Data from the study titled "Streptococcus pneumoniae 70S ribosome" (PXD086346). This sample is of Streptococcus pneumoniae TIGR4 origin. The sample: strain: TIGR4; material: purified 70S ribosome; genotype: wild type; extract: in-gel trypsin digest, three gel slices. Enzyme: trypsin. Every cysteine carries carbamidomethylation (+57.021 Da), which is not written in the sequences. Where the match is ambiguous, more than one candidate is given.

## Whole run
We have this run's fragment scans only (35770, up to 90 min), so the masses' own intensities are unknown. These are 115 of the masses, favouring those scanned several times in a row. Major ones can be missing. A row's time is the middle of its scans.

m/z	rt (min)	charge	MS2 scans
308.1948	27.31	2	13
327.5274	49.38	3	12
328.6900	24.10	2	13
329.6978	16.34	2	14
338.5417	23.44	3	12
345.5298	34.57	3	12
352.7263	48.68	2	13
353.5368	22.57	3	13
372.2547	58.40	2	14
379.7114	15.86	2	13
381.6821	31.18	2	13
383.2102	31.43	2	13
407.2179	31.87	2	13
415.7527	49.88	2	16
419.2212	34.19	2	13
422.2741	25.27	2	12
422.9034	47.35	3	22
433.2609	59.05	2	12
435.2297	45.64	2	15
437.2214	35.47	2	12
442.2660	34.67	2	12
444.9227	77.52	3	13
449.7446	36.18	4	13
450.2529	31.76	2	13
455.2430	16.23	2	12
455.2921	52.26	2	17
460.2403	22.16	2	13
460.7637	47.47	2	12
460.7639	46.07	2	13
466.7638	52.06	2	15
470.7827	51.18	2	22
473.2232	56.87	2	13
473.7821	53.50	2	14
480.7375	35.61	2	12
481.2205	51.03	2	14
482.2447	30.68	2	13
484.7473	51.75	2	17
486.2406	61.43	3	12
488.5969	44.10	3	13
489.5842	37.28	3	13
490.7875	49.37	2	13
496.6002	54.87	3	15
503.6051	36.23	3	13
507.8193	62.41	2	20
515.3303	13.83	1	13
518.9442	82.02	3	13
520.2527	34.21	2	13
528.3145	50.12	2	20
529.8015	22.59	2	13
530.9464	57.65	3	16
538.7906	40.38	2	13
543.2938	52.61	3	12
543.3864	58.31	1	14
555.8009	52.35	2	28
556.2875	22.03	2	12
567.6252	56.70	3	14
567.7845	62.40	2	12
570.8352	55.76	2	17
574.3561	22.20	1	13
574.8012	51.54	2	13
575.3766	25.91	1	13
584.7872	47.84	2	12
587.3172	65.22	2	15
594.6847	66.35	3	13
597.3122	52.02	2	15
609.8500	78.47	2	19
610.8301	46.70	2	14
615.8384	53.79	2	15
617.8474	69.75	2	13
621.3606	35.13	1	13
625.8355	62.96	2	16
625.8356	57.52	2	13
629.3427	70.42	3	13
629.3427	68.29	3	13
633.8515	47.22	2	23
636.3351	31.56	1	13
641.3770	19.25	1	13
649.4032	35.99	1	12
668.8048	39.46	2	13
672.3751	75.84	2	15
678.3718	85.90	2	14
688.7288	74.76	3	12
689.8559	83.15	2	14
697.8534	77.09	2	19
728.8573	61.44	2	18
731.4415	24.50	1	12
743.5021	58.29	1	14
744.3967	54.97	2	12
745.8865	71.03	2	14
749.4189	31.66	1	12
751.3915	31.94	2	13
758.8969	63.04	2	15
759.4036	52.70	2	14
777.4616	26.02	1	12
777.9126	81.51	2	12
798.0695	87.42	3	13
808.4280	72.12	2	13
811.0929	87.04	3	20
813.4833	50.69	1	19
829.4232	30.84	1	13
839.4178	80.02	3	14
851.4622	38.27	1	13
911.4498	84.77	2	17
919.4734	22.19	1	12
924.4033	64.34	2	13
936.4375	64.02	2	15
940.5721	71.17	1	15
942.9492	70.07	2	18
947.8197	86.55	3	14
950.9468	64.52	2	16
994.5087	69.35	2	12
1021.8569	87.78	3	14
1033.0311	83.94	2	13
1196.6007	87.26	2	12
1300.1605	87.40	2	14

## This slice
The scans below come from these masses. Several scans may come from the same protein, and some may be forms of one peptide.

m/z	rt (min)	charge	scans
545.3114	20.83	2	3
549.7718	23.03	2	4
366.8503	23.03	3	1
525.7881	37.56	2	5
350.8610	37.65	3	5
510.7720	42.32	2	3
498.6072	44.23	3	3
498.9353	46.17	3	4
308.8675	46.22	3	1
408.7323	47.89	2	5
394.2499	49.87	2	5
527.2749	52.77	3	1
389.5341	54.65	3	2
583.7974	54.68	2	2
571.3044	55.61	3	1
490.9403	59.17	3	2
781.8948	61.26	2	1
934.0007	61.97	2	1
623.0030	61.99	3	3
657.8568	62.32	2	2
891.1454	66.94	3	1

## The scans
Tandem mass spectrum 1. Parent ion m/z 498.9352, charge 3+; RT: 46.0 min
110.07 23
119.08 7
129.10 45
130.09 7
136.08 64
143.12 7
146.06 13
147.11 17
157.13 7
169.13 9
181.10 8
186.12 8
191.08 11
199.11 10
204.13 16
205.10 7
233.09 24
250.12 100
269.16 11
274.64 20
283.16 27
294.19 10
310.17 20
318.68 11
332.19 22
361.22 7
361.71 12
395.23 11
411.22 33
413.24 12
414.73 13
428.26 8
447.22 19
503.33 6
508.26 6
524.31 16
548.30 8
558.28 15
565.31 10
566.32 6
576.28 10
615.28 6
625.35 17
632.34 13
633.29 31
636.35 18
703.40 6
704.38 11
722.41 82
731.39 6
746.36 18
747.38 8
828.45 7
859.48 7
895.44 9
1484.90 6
Explained peaks:
m/z 147.11: y1
m/z 204.13: y2
m/z 332.19: y4
m/z 447.22: y5
m/z 633.29: y7
m/z 746.36: y8
m/z 186.12: b2
m/z 428.26: b4
m/z 565.31: b5
m/z 283.16: b5^2
m/z 636.35: b6
m/z 318.68: b6^2
m/z 129.10: y1-18
m/z 130.09: y1-17
m/z 615.28: y7-18
m/z 411.22: b4-17
m/z 274.64: b5-17^2
m/z 413.24: LLGE internal
m/z 110.07: imm(H)
Peptide matches:
#1 KGEIHALLGEN(deam)GAGK, probability 0.99
Source protein: Sugar ABC transporter, ATP-binding protein (SP_0846, A0A0H2UPF8)

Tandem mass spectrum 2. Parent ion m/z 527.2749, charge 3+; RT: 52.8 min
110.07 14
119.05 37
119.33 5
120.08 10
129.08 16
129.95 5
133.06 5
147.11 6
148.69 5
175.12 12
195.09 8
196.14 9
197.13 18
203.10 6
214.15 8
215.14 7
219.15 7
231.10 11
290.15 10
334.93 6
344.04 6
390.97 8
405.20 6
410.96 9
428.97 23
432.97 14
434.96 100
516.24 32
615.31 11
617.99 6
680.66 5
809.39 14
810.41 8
Explained peaks:
m/z 175.12: y1
m/z 290.15: y2
m/z 516.24: y4
m/z 615.31: y5
m/z 809.39: y7
m/z 405.20: y7^2
m/z 214.15: a2
m/z 110.07: imm(H)
Peptide matches:
#1 QITELSVGHVPEDR, probability 0.90
Source protein: Sugar ABC transporter, ATP-binding protein (SP_0846, A0A0H2UPF8)

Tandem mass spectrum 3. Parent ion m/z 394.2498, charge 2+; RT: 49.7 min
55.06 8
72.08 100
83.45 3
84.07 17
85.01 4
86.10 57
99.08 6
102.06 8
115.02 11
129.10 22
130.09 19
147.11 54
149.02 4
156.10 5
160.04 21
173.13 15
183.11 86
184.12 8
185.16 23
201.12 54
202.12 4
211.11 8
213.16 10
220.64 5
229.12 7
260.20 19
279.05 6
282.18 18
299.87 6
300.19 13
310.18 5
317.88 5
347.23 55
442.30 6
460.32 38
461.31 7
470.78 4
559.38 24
Explained peaks:
m/z 147.11: y1
m/z 260.20: y2
m/z 347.23: y3
m/z 460.32: y4
m/z 559.38: y5
m/z 229.12: b2
m/z 129.10: y1-18
m/z 130.09: y1-17
m/z 442.30: y4-18
m/z 211.11: b2-18
m/z 310.18: b3-18
m/z 102.06: a1
m/z 201.12: a2
m/z 300.19: a3
m/z 185.16: VL-28 internal
m/z 213.16: VL internal
m/z 72.08: imm(V)
m/z 86.10: imm(L/I)
Peptide matches:
#1 EVVLSIK, probability 0.90
Source protein: Sugar ABC transporter, ATP-binding protein (SP_0846, A0A0H2UPF8)

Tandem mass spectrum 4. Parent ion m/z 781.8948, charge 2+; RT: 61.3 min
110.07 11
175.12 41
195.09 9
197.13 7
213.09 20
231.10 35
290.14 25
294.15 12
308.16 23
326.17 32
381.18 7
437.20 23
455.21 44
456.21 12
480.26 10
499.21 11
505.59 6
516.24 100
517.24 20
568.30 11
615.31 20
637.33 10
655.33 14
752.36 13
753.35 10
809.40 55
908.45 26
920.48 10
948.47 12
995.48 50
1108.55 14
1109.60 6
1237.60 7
Against scan 2, the neutral mass is about 17.03 Da lighter. Recurring here: scan 2's y1, y2, y4, y5 and y7.
Explained peaks:
m/z 175.12: y1
m/z 290.14: y2
m/z 516.24: y4
m/z 615.31: y5
m/z 752.36: y6
m/z 809.40: y7
m/z 908.45: y8
m/z 995.48: y9
m/z 1108.55: y10
m/z 1237.60: y11
m/z 326.17: b3
m/z 455.21: b4
m/z 568.30: b5
m/z 655.33: b6
m/z 948.47: b9
m/z 637.33: b12^2
m/z 499.21: y4-17
m/z 308.16: b3-18
m/z 437.20: b4-18
m/z 197.13: a2
m/z 195.09: GH internal
m/z 213.09: TE-18 internal
m/z 231.10: TE internal
m/z 381.18: SVGH internal
m/z 110.07: imm(H)
Peptide matches:
#1 (pyro)-QITELSVGHVPEDR, probability 0.99
Source protein: Sugar ABC transporter, ATP-binding protein (SP_0846, A0A0H2UPF8)

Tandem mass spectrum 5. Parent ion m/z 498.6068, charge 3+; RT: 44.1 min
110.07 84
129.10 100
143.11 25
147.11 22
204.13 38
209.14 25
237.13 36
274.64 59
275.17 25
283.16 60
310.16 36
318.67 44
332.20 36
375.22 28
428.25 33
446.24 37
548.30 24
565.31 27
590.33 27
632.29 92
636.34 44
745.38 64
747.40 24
Against scan 1, this peptide measures about 0.99 Da lighter. Recurring here: that scan's b4, b5, b5^2, b6, b6^2, y1, y2 and y4. Moved by the same mass: that scan's y5 to 446.24, y7 to 632.29, y8 to 745.38.
Explained peaks:
m/z 147.11: y1
m/z 204.13: y2
m/z 332.20: y4
m/z 446.24: y5
m/z 632.29: y7
m/z 745.38: y8
m/z 590.33: y12^2
m/z 428.25: b4
m/z 565.31: b5
m/z 283.16: b5^2
m/z 636.34: b6
m/z 318.67: b6^2
m/z 375.22: b7^2
m/z 129.10: y1-18
m/z 274.64: b5-17^2
m/z 310.16: b6-17^2
m/z 110.07: imm(H)
Peptide matches:
#1 KGEIHALLGENGAGK, probability 0.99
Source protein: Sugar ABC transporter, ATP-binding protein (SP_0846, A0A0H2UPF8)

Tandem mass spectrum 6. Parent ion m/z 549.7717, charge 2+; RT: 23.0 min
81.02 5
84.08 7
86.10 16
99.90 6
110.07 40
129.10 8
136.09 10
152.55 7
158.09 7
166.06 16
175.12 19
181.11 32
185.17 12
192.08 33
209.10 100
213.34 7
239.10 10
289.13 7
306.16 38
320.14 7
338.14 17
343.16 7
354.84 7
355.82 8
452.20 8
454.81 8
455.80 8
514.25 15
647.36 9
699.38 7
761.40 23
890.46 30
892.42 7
Explained peaks:
m/z 175.12: y1
m/z 306.16: y2
m/z 647.36: y5
m/z 761.40: y6
m/z 514.25: y8^2
m/z 209.10: b2
m/z 338.14: b3
m/z 452.20: b4
m/z 158.09: y1-17
m/z 289.13: y2-17
m/z 181.11: a2
m/z 343.16: ENV internal
m/z 86.10: imm(L/I)
m/z 110.07: imm(H)
Peptide matches:
#1 AHENVIEMR, probability 0.99
Source protein: Sugar ABC transporter, ATP-binding protein (SP_0846, A0A0H2UPF8)

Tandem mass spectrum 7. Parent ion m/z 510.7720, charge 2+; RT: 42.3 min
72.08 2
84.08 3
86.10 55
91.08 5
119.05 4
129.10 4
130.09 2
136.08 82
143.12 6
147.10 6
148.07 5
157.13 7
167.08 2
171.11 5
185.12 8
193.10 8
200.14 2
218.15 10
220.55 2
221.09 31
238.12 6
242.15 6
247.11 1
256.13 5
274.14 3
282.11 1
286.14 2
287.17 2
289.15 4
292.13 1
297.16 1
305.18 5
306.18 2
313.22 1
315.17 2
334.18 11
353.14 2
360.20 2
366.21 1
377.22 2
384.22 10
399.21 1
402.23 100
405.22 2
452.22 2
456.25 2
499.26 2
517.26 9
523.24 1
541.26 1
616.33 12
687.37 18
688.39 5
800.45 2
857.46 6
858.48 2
Explained peaks:
m/z 218.15: y2
m/z 305.18: y3
m/z 402.23: y4
m/z 517.26: y5
m/z 616.33: y6
m/z 687.37: y7
m/z 800.45: y8
m/z 857.46: y9
m/z 221.09: b2
m/z 334.18: b3
m/z 405.22: b4
m/z 129.10: y1-18
m/z 130.09: y1-17
m/z 200.14: y2-18
m/z 287.17: y3-18
m/z 384.22: y4-18
m/z 499.26: y5-18
m/z 193.10: a2
m/z 306.18: a3
m/z 143.12: GL-28 internal
m/z 171.11: GL internal
m/z 238.12: PSA-18 internal
m/z 242.15: GLA internal
m/z 256.13: PSA internal
m/z 286.14: AVD internal
m/z 72.08: imm(V)
m/z 84.08: imm(K-17)
m/z 86.10: imm(L/I)
m/z 136.08: imm(Y)
Peptide matches:
#1 YGLAVDPSAK, probability 0.99
Source protein: Sugar ABC transporter, ATP-binding protein (SP_0846, A0A0H2UPF8)

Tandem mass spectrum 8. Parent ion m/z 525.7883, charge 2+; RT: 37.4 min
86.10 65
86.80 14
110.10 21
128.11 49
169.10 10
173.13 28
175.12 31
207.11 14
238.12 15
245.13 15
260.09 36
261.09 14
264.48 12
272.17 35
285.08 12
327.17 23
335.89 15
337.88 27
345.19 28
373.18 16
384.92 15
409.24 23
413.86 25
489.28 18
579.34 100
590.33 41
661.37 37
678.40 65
Explained peaks:
m/z 175.12: y1
m/z 272.17: y2
m/z 409.24: y3
m/z 579.34: y5
m/z 678.40: y6
m/z 260.09: b3
m/z 86.10: imm(L/I)
Peptide matches:
#1 GDSIVGLHPR, probability 0.99
Source protein: Sugar ABC transporter, ATP-binding protein (SP_0846, A0A0H2UPF8)

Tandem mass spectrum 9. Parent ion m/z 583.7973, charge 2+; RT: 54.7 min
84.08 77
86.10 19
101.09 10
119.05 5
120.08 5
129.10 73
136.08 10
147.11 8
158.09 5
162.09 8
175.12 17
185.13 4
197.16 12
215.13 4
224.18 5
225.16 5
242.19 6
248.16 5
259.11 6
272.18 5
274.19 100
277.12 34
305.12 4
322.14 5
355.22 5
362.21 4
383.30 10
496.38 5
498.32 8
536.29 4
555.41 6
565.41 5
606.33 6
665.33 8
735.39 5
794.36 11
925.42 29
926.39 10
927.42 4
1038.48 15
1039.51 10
Explained peaks:
m/z 175.12: y1
m/z 274.19: y2
m/z 536.29: y4
m/z 665.33: y5
m/z 794.36: y6
m/z 925.42: y7
m/z 1038.48: y8
m/z 242.19: b2
m/z 158.09: y1-17
m/z 224.18: b2-18
m/z 225.16: b2-17
m/z 355.22: b3-18
m/z 277.12: EF internal
m/z 86.10: imm(L/I)
m/z 120.08: imm(F)
Peptide matches:
#1 KLMEEFDVR, probability 0.99
Source protein: Sugar ABC transporter, ATP-binding protein (SP_0846, A0A0H2UPF8)

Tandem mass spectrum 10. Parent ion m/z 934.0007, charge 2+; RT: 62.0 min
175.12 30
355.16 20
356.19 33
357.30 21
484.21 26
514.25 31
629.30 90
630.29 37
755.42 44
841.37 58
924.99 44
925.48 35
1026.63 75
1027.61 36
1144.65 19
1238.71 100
Explained peaks:
m/z 175.12: y1
m/z 1026.63: y9
m/z 1238.71: y11
m/z 755.42: y13^2
m/z 514.25: b4
m/z 629.30: b5
m/z 841.37: b7
m/z 356.19: y3-17
m/z 924.99: precursor-18^2
m/z 925.48: precursor-17^2
Peptide matches:
#1 EIDRDPDLLIVSQPTR, probability 0.90
Source protein: Sugar ABC transporter, ATP-binding protein (SP_0846, A0A0H2UPF8)

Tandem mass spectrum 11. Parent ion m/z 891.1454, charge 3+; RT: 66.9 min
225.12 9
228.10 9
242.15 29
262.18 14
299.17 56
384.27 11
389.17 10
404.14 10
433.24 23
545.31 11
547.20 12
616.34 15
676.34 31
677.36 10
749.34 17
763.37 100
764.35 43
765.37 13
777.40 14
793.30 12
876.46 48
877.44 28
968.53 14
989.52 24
Explained peaks:
m/z 616.34: y7
m/z 763.37: y8
m/z 876.46: y9
m/z 242.15: b2
m/z 299.17: b3
m/z 225.12: b2-17
Peptide matches:
#1 IQGIVSPETTNKQELGVLM(ox)AGGNLGK as its M+1 isotope, probability 0.60
Source protein: Sugar ABC transporter, ATP-binding protein (SP_0846, A0A0H2UPF8), if the peptide is right

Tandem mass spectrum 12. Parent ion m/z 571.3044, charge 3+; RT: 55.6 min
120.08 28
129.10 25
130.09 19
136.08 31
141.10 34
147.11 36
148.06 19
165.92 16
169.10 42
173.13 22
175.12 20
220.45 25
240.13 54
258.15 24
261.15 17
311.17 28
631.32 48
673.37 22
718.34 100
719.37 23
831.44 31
Explained peaks:
m/z 147.11: y1
m/z 631.32: y6
m/z 718.34: y7
m/z 831.44: y8
m/z 129.10: y1-18
m/z 130.09: y1-17
m/z 258.15: y2-17
m/z 240.13: PAA internal
m/z 311.17: PAAA internal
Peptide matches:
#1 AASELVPAAALSGGNQQK, probability 0.60
Source protein: Sugar ABC transporter, ATP-binding protein (SP_0846, A0A0H2UPF8), if the peptide is right

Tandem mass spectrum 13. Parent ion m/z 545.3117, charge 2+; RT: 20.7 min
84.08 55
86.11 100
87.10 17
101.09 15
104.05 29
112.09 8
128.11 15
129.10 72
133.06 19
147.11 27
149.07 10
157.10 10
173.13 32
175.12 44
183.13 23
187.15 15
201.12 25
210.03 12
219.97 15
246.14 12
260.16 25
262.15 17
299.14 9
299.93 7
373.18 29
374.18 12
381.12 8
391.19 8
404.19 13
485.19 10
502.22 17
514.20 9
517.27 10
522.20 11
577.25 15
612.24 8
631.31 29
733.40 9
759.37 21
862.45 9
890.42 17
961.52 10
Explained peaks:
m/z 147.11: y1
m/z 733.40: y7
m/z 862.45: y8
m/z 961.52: y9
m/z 129.10: y1-18
m/z 84.08: imm(K-17)
Peptide matches:
#1 KVESGSIELK, probability 0.90
Source protein: Sugar ABC transporter, ATP-binding protein (SP_0846, A0A0H2UPF8)

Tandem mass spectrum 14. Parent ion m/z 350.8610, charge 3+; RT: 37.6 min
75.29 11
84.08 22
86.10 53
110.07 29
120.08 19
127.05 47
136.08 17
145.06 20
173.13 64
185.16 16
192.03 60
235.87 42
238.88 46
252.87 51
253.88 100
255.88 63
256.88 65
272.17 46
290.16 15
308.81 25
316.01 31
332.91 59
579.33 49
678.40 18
The same neutral mass as scan 8, at another charge and at about the same time. Recurring here: that scan's y2, y5 and y6.
Explained peaks:
m/z 272.17: y2
m/z 579.33: y5
m/z 678.40: y6
m/z 145.06: a2
m/z 86.10: imm(L/I)
m/z 110.07: imm(H)
Peptide matches:
#1 GDSIVGLHPR, probability 0.90
Source protein: Sugar ABC transporter, ATP-binding protein (SP_0846, A0A0H2UPF8)

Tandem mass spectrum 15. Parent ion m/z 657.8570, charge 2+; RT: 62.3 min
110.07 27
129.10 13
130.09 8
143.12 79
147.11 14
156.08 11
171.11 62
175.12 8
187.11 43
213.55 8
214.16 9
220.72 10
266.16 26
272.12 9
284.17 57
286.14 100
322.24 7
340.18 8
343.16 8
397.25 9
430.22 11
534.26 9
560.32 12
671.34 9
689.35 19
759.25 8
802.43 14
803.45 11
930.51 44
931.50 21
Explained peaks:
m/z 147.11: y1
m/z 284.17: y2
m/z 397.25: y3
m/z 560.32: y4
m/z 689.35: y5
m/z 802.43: y6
m/z 930.51: y8
m/z 171.11: b2
m/z 286.14: b3
m/z 129.10: y1-18
m/z 130.09: y1-17
m/z 266.16: y2-18
m/z 143.12: a2
m/z 272.12: DVG internal
m/z 343.16: DVGA internal
m/z 110.07: imm(H)
Peptide matches:
#1 GLDVGAIEYIHK, probability 0.99
Source protein: Sugar ABC transporter, ATP-binding protein (SP_0846, A0A0H2UPF8)

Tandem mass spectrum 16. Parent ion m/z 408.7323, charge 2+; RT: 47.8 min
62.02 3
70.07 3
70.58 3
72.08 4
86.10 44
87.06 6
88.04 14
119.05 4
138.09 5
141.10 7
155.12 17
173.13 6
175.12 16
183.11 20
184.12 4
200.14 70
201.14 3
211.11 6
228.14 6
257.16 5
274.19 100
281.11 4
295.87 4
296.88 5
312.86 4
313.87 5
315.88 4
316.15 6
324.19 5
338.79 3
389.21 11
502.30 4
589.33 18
Explained peaks:
m/z 175.12: y1
m/z 274.19: y2
m/z 389.21: y3
m/z 502.30: y4
m/z 589.33: y5
m/z 228.14: b2
m/z 257.16: y2-17
m/z 211.11: b2-17
m/z 87.06: a1
m/z 200.14: a2
m/z 316.15: SLD internal
m/z 72.08: imm(V)
m/z 86.10: imm(L/I)
m/z 88.04: imm(D)
m/z 201.14: a2 M+1
Peptide matches:
#1 NLSLDVR, probability 0.99
Source protein: Sugar ABC transporter, ATP-binding protein (SP_0846, A0A0H2UPF8)

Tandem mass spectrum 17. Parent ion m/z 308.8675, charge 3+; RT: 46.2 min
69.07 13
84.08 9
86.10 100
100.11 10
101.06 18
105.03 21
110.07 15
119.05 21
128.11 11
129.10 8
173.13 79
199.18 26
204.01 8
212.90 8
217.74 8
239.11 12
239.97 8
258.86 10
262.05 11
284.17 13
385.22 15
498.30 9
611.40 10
Explained peaks:
m/z 284.17: y2
m/z 385.22: y3
m/z 498.30: y4
m/z 611.40: y5
m/z 129.10: y1-18
m/z 173.13: a2
m/z 239.11: TH internal
m/z 84.08: imm(K-17)
m/z 86.10: imm(L/I)
m/z 110.07: imm(H)
Peptide matches:
#1 SIILITHK, probability 0.99
Source protein: Sugar ABC transporter, ATP-binding protein (SP_0846, A0A0H2UPF8)

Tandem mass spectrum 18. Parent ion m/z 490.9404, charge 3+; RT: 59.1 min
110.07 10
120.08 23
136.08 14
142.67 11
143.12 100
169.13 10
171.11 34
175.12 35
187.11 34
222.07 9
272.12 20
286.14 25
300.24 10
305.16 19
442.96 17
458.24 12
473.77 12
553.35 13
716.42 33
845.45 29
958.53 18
Compared with scan 15, this peptide measures about 156.10 Da heavier. The peaks in common include scan 15's b2 and b3. Shifted by that mass: that scan's y3 to 553.35 (y4 here), y4 to 716.42 (y5 here), y5 to 845.45 (y6 here), y6 to 958.53 (y7 here).
Explained peaks:
m/z 175.12: y1
m/z 553.35: y4
m/z 716.42: y5
m/z 845.45: y6
m/z 958.53: y7
m/z 171.11: b2
m/z 286.14: b3
m/z 143.12: a2
m/z 272.12: DVG internal
m/z 110.07: imm(H)
m/z 136.08: imm(Y)
Peptide matches:
#1 GLDVGAIEYIHKR, probability 0.99
Source protein: Sugar ABC transporter, ATP-binding protein (SP_0846, A0A0H2UPF8)

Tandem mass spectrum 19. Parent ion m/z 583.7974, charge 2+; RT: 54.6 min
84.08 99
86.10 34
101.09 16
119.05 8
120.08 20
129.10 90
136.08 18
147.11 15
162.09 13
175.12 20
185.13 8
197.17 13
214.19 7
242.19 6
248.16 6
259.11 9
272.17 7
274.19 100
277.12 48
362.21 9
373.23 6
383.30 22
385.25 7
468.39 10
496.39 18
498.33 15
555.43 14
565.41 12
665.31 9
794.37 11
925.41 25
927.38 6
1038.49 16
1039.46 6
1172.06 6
The same precursor as scan 9 and at about the same time. Shared peaks include that scan's b2, y1, y2, y6, y7 and y8.
Explained peaks:
m/z 175.12: y1
m/z 274.19: y2
m/z 665.31: y5
m/z 794.37: y6
m/z 925.41: y7
m/z 1038.49: y8
m/z 242.19: b2
m/z 373.23: b3
m/z 214.19: a2
m/z 86.10: imm(L/I)
m/z 120.08: imm(F)
Peptide matches:
#1 KLMEEFDVR, probability 0.99
Source protein: Sugar ABC transporter, ATP-binding protein (SP_0846, A0A0H2UPF8)

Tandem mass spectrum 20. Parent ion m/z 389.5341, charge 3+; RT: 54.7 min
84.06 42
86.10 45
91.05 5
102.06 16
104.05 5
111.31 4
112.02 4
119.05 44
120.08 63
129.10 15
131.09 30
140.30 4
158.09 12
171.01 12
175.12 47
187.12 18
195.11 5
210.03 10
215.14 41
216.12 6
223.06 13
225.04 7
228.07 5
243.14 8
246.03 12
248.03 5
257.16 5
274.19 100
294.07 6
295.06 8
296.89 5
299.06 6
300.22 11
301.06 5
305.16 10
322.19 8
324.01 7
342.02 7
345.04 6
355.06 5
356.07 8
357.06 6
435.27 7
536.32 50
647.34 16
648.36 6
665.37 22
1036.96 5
Explained peaks:
m/z 175.12: y1
m/z 274.19: y2
m/z 195.11: y3^2
m/z 187.12: b3^2
m/z 158.09: y1-17
m/z 257.16: y2-17
m/z 86.10: imm(L/I)
m/z 102.06: imm(E)
m/z 104.05: imm(M)
m/z 120.08: imm(F)
Peptide matches:
#1 KLMEEFDVR, probability 0.98
Source protein: Sugar ABC transporter, ATP-binding protein (SP_0846, A0A0H2UPF8)

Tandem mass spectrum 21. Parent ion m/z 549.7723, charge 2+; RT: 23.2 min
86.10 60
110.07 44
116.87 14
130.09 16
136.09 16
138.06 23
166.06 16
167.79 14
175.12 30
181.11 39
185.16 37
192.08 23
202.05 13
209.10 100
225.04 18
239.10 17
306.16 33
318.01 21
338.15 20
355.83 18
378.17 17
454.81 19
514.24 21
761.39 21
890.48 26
Same precursor as scan 6 and at about the same time. Recurring here: that scan's b2, b3, y1, y2, y6 and y8^2.
Explained peaks:
m/z 175.12: y1
m/z 306.16: y2
m/z 761.39: y6
m/z 514.24: y8^2
m/z 209.10: b2
m/z 338.15: b3
m/z 181.11: a2
m/z 86.10: imm(L/I)
m/z 110.07: imm(H)
Peptide matches:
#1 AHENVIEMR, probability 0.99
Source protein: Sugar ABC transporter, ATP-binding protein (SP_0846, A0A0H2UPF8)

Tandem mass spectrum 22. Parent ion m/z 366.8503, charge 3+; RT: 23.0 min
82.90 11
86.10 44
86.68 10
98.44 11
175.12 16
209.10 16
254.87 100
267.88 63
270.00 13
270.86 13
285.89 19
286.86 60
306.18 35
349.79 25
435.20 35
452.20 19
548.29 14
The same neutral mass as scan 6, at another charge and at about the same time. The peaks in common include scan 6's b2, b4 and y1.
Explained peaks:
m/z 175.12: y1
m/z 435.20: y3
m/z 548.29: y4
m/z 209.10: b2
m/z 452.20: b4
m/z 86.10: imm(L/I)
Peptide matches:
#1 AHENVIEMR, probability 0.99
Source protein: Sugar ABC transporter, ATP-binding protein (SP_0846, A0A0H2UPF8)

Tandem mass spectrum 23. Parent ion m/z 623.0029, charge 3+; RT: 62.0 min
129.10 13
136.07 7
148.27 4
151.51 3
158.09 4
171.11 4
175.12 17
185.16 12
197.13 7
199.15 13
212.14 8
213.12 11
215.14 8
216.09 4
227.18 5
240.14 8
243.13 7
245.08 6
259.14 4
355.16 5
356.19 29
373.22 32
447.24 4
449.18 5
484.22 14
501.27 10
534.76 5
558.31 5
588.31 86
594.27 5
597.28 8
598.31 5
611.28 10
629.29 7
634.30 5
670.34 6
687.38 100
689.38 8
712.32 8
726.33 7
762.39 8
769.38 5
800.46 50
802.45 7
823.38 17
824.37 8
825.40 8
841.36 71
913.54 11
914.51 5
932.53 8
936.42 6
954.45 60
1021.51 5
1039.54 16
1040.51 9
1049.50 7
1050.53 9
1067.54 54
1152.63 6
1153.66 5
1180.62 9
Same neutral mass as scan 10, in a different charge state and at about the same time. The peaks in common include scan 10's b5, b7 and y1.
Explained peaks:
m/z 175.12: y1
m/z 373.22: y3
m/z 501.27: y4
m/z 588.31: y5
m/z 687.38: y6
m/z 800.46: y7
m/z 913.54: y8
m/z 243.13: b2
m/z 629.29: b5
m/z 726.33: b6
m/z 841.36: b7
m/z 954.45: b8
m/z 1067.54: b9
m/z 1180.62: b10
m/z 158.09: y1-17
m/z 259.14: y2-17
m/z 356.19: y3-17
m/z 670.34: y6-17
m/z 611.28: b5-18
m/z 355.16: b6-17^2
m/z 215.14: a2
m/z 1039.54: a9
m/z 1152.63: a10
m/z 484.22: DRDP internal
Peptide matches:
#1 EIDRDPDLLIVSQPTR, probability 0.99
Source protein: Sugar ABC transporter, ATP-binding protein (SP_0846, A0A0H2UPF8)

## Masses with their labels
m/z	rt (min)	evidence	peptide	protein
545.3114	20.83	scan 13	KVESGSIELK	Sugar ABC transporter, ATP-binding protein (A0A0H2UPF8)
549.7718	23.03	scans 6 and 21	AHENVIEMR	Sugar ABC transporter, ATP-binding protein (A0A0H2UPF8)
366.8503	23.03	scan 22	AHENVIEMR	Sugar ABC transporter, ATP-binding protein (A0A0H2UPF8)
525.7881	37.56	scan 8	GDSIVGLHPR	Sugar ABC transporter, ATP-binding protein (A0A0H2UPF8)
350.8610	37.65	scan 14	GDSIVGLHPR	Sugar ABC transporter, ATP-binding protein (A0A0H2UPF8)
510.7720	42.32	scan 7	YGLAVDPSAK	Sugar ABC transporter, ATP-binding protein (A0A0H2UPF8)
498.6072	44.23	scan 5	KGEIHALLGENGAGK	Sugar ABC transporter, ATP-binding protein (A0A0H2UPF8)
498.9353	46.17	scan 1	KGEIHALLGEN(deam)GAGK	Sugar ABC transporter, ATP-binding protein (A0A0H2UPF8)
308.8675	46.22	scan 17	SIILITHK	Sugar ABC transporter, ATP-binding protein (A0A0H2UPF8)
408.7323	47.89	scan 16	NLSLDVR	Sugar ABC transporter, ATP-binding protein (A0A0H2UPF8)
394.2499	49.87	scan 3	EVVLSIK	Sugar ABC transporter, ATP-binding protein (A0A0H2UPF8)
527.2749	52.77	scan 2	QITELSVGHVPEDR	Sugar ABC transporter, ATP-binding protein (A0A0H2UPF8)
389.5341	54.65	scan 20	KLMEEFDVR	Sugar ABC transporter, ATP-binding protein (A0A0H2UPF8)
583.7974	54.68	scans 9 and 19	KLMEEFDVR	Sugar ABC transporter, ATP-binding protein (A0A0H2UPF8)
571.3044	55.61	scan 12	AASELVPAAALSGGNQQK (uncertain)	Sugar ABC transporter, ATP-binding protein (A0A0H2UPF8), if the peptide is right
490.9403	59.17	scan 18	GLDVGAIEYIHKR	Sugar ABC transporter, ATP-binding protein (A0A0H2UPF8)
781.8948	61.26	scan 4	(pyro)-QITELSVGHVPEDR	Sugar ABC transporter, ATP-binding protein (A0A0H2UPF8)
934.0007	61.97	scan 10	EIDRDPDLLIVSQPTR	Sugar ABC transporter, ATP-binding protein (A0A0H2UPF8)
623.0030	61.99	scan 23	EIDRDPDLLIVSQPTR	Sugar ABC transporter, ATP-binding protein (A0A0H2UPF8)
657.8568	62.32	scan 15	GLDVGAIEYIHK	Sugar ABC transporter, ATP-binding protein (A0A0H2UPF8)
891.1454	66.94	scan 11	IQGIVSPETTNKQELGVLM(ox)AGGNLGK as its M+1 isotope (uncertain)	Sugar ABC transporter, ATP-binding protein (A0A0H2UPF8), if the peptide is right

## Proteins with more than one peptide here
- Scans 1, 2, 3, 4, 5, 6, 7, 8, 9, 10, 13, 14, 15, 16, 17, 18, 19, 20, 21, 22 and 23: 13 peptides of Sugar ABC transporter, ATP-binding protein (SP_0846, A0A0H2UPF8). These scans cover residues 2-10, 31-45, 130-139, 194-201, 256-262, 277-283, 310-343, 385-393 and 417-445 of its 511 residues. Scans 11 and 12 may belong here too.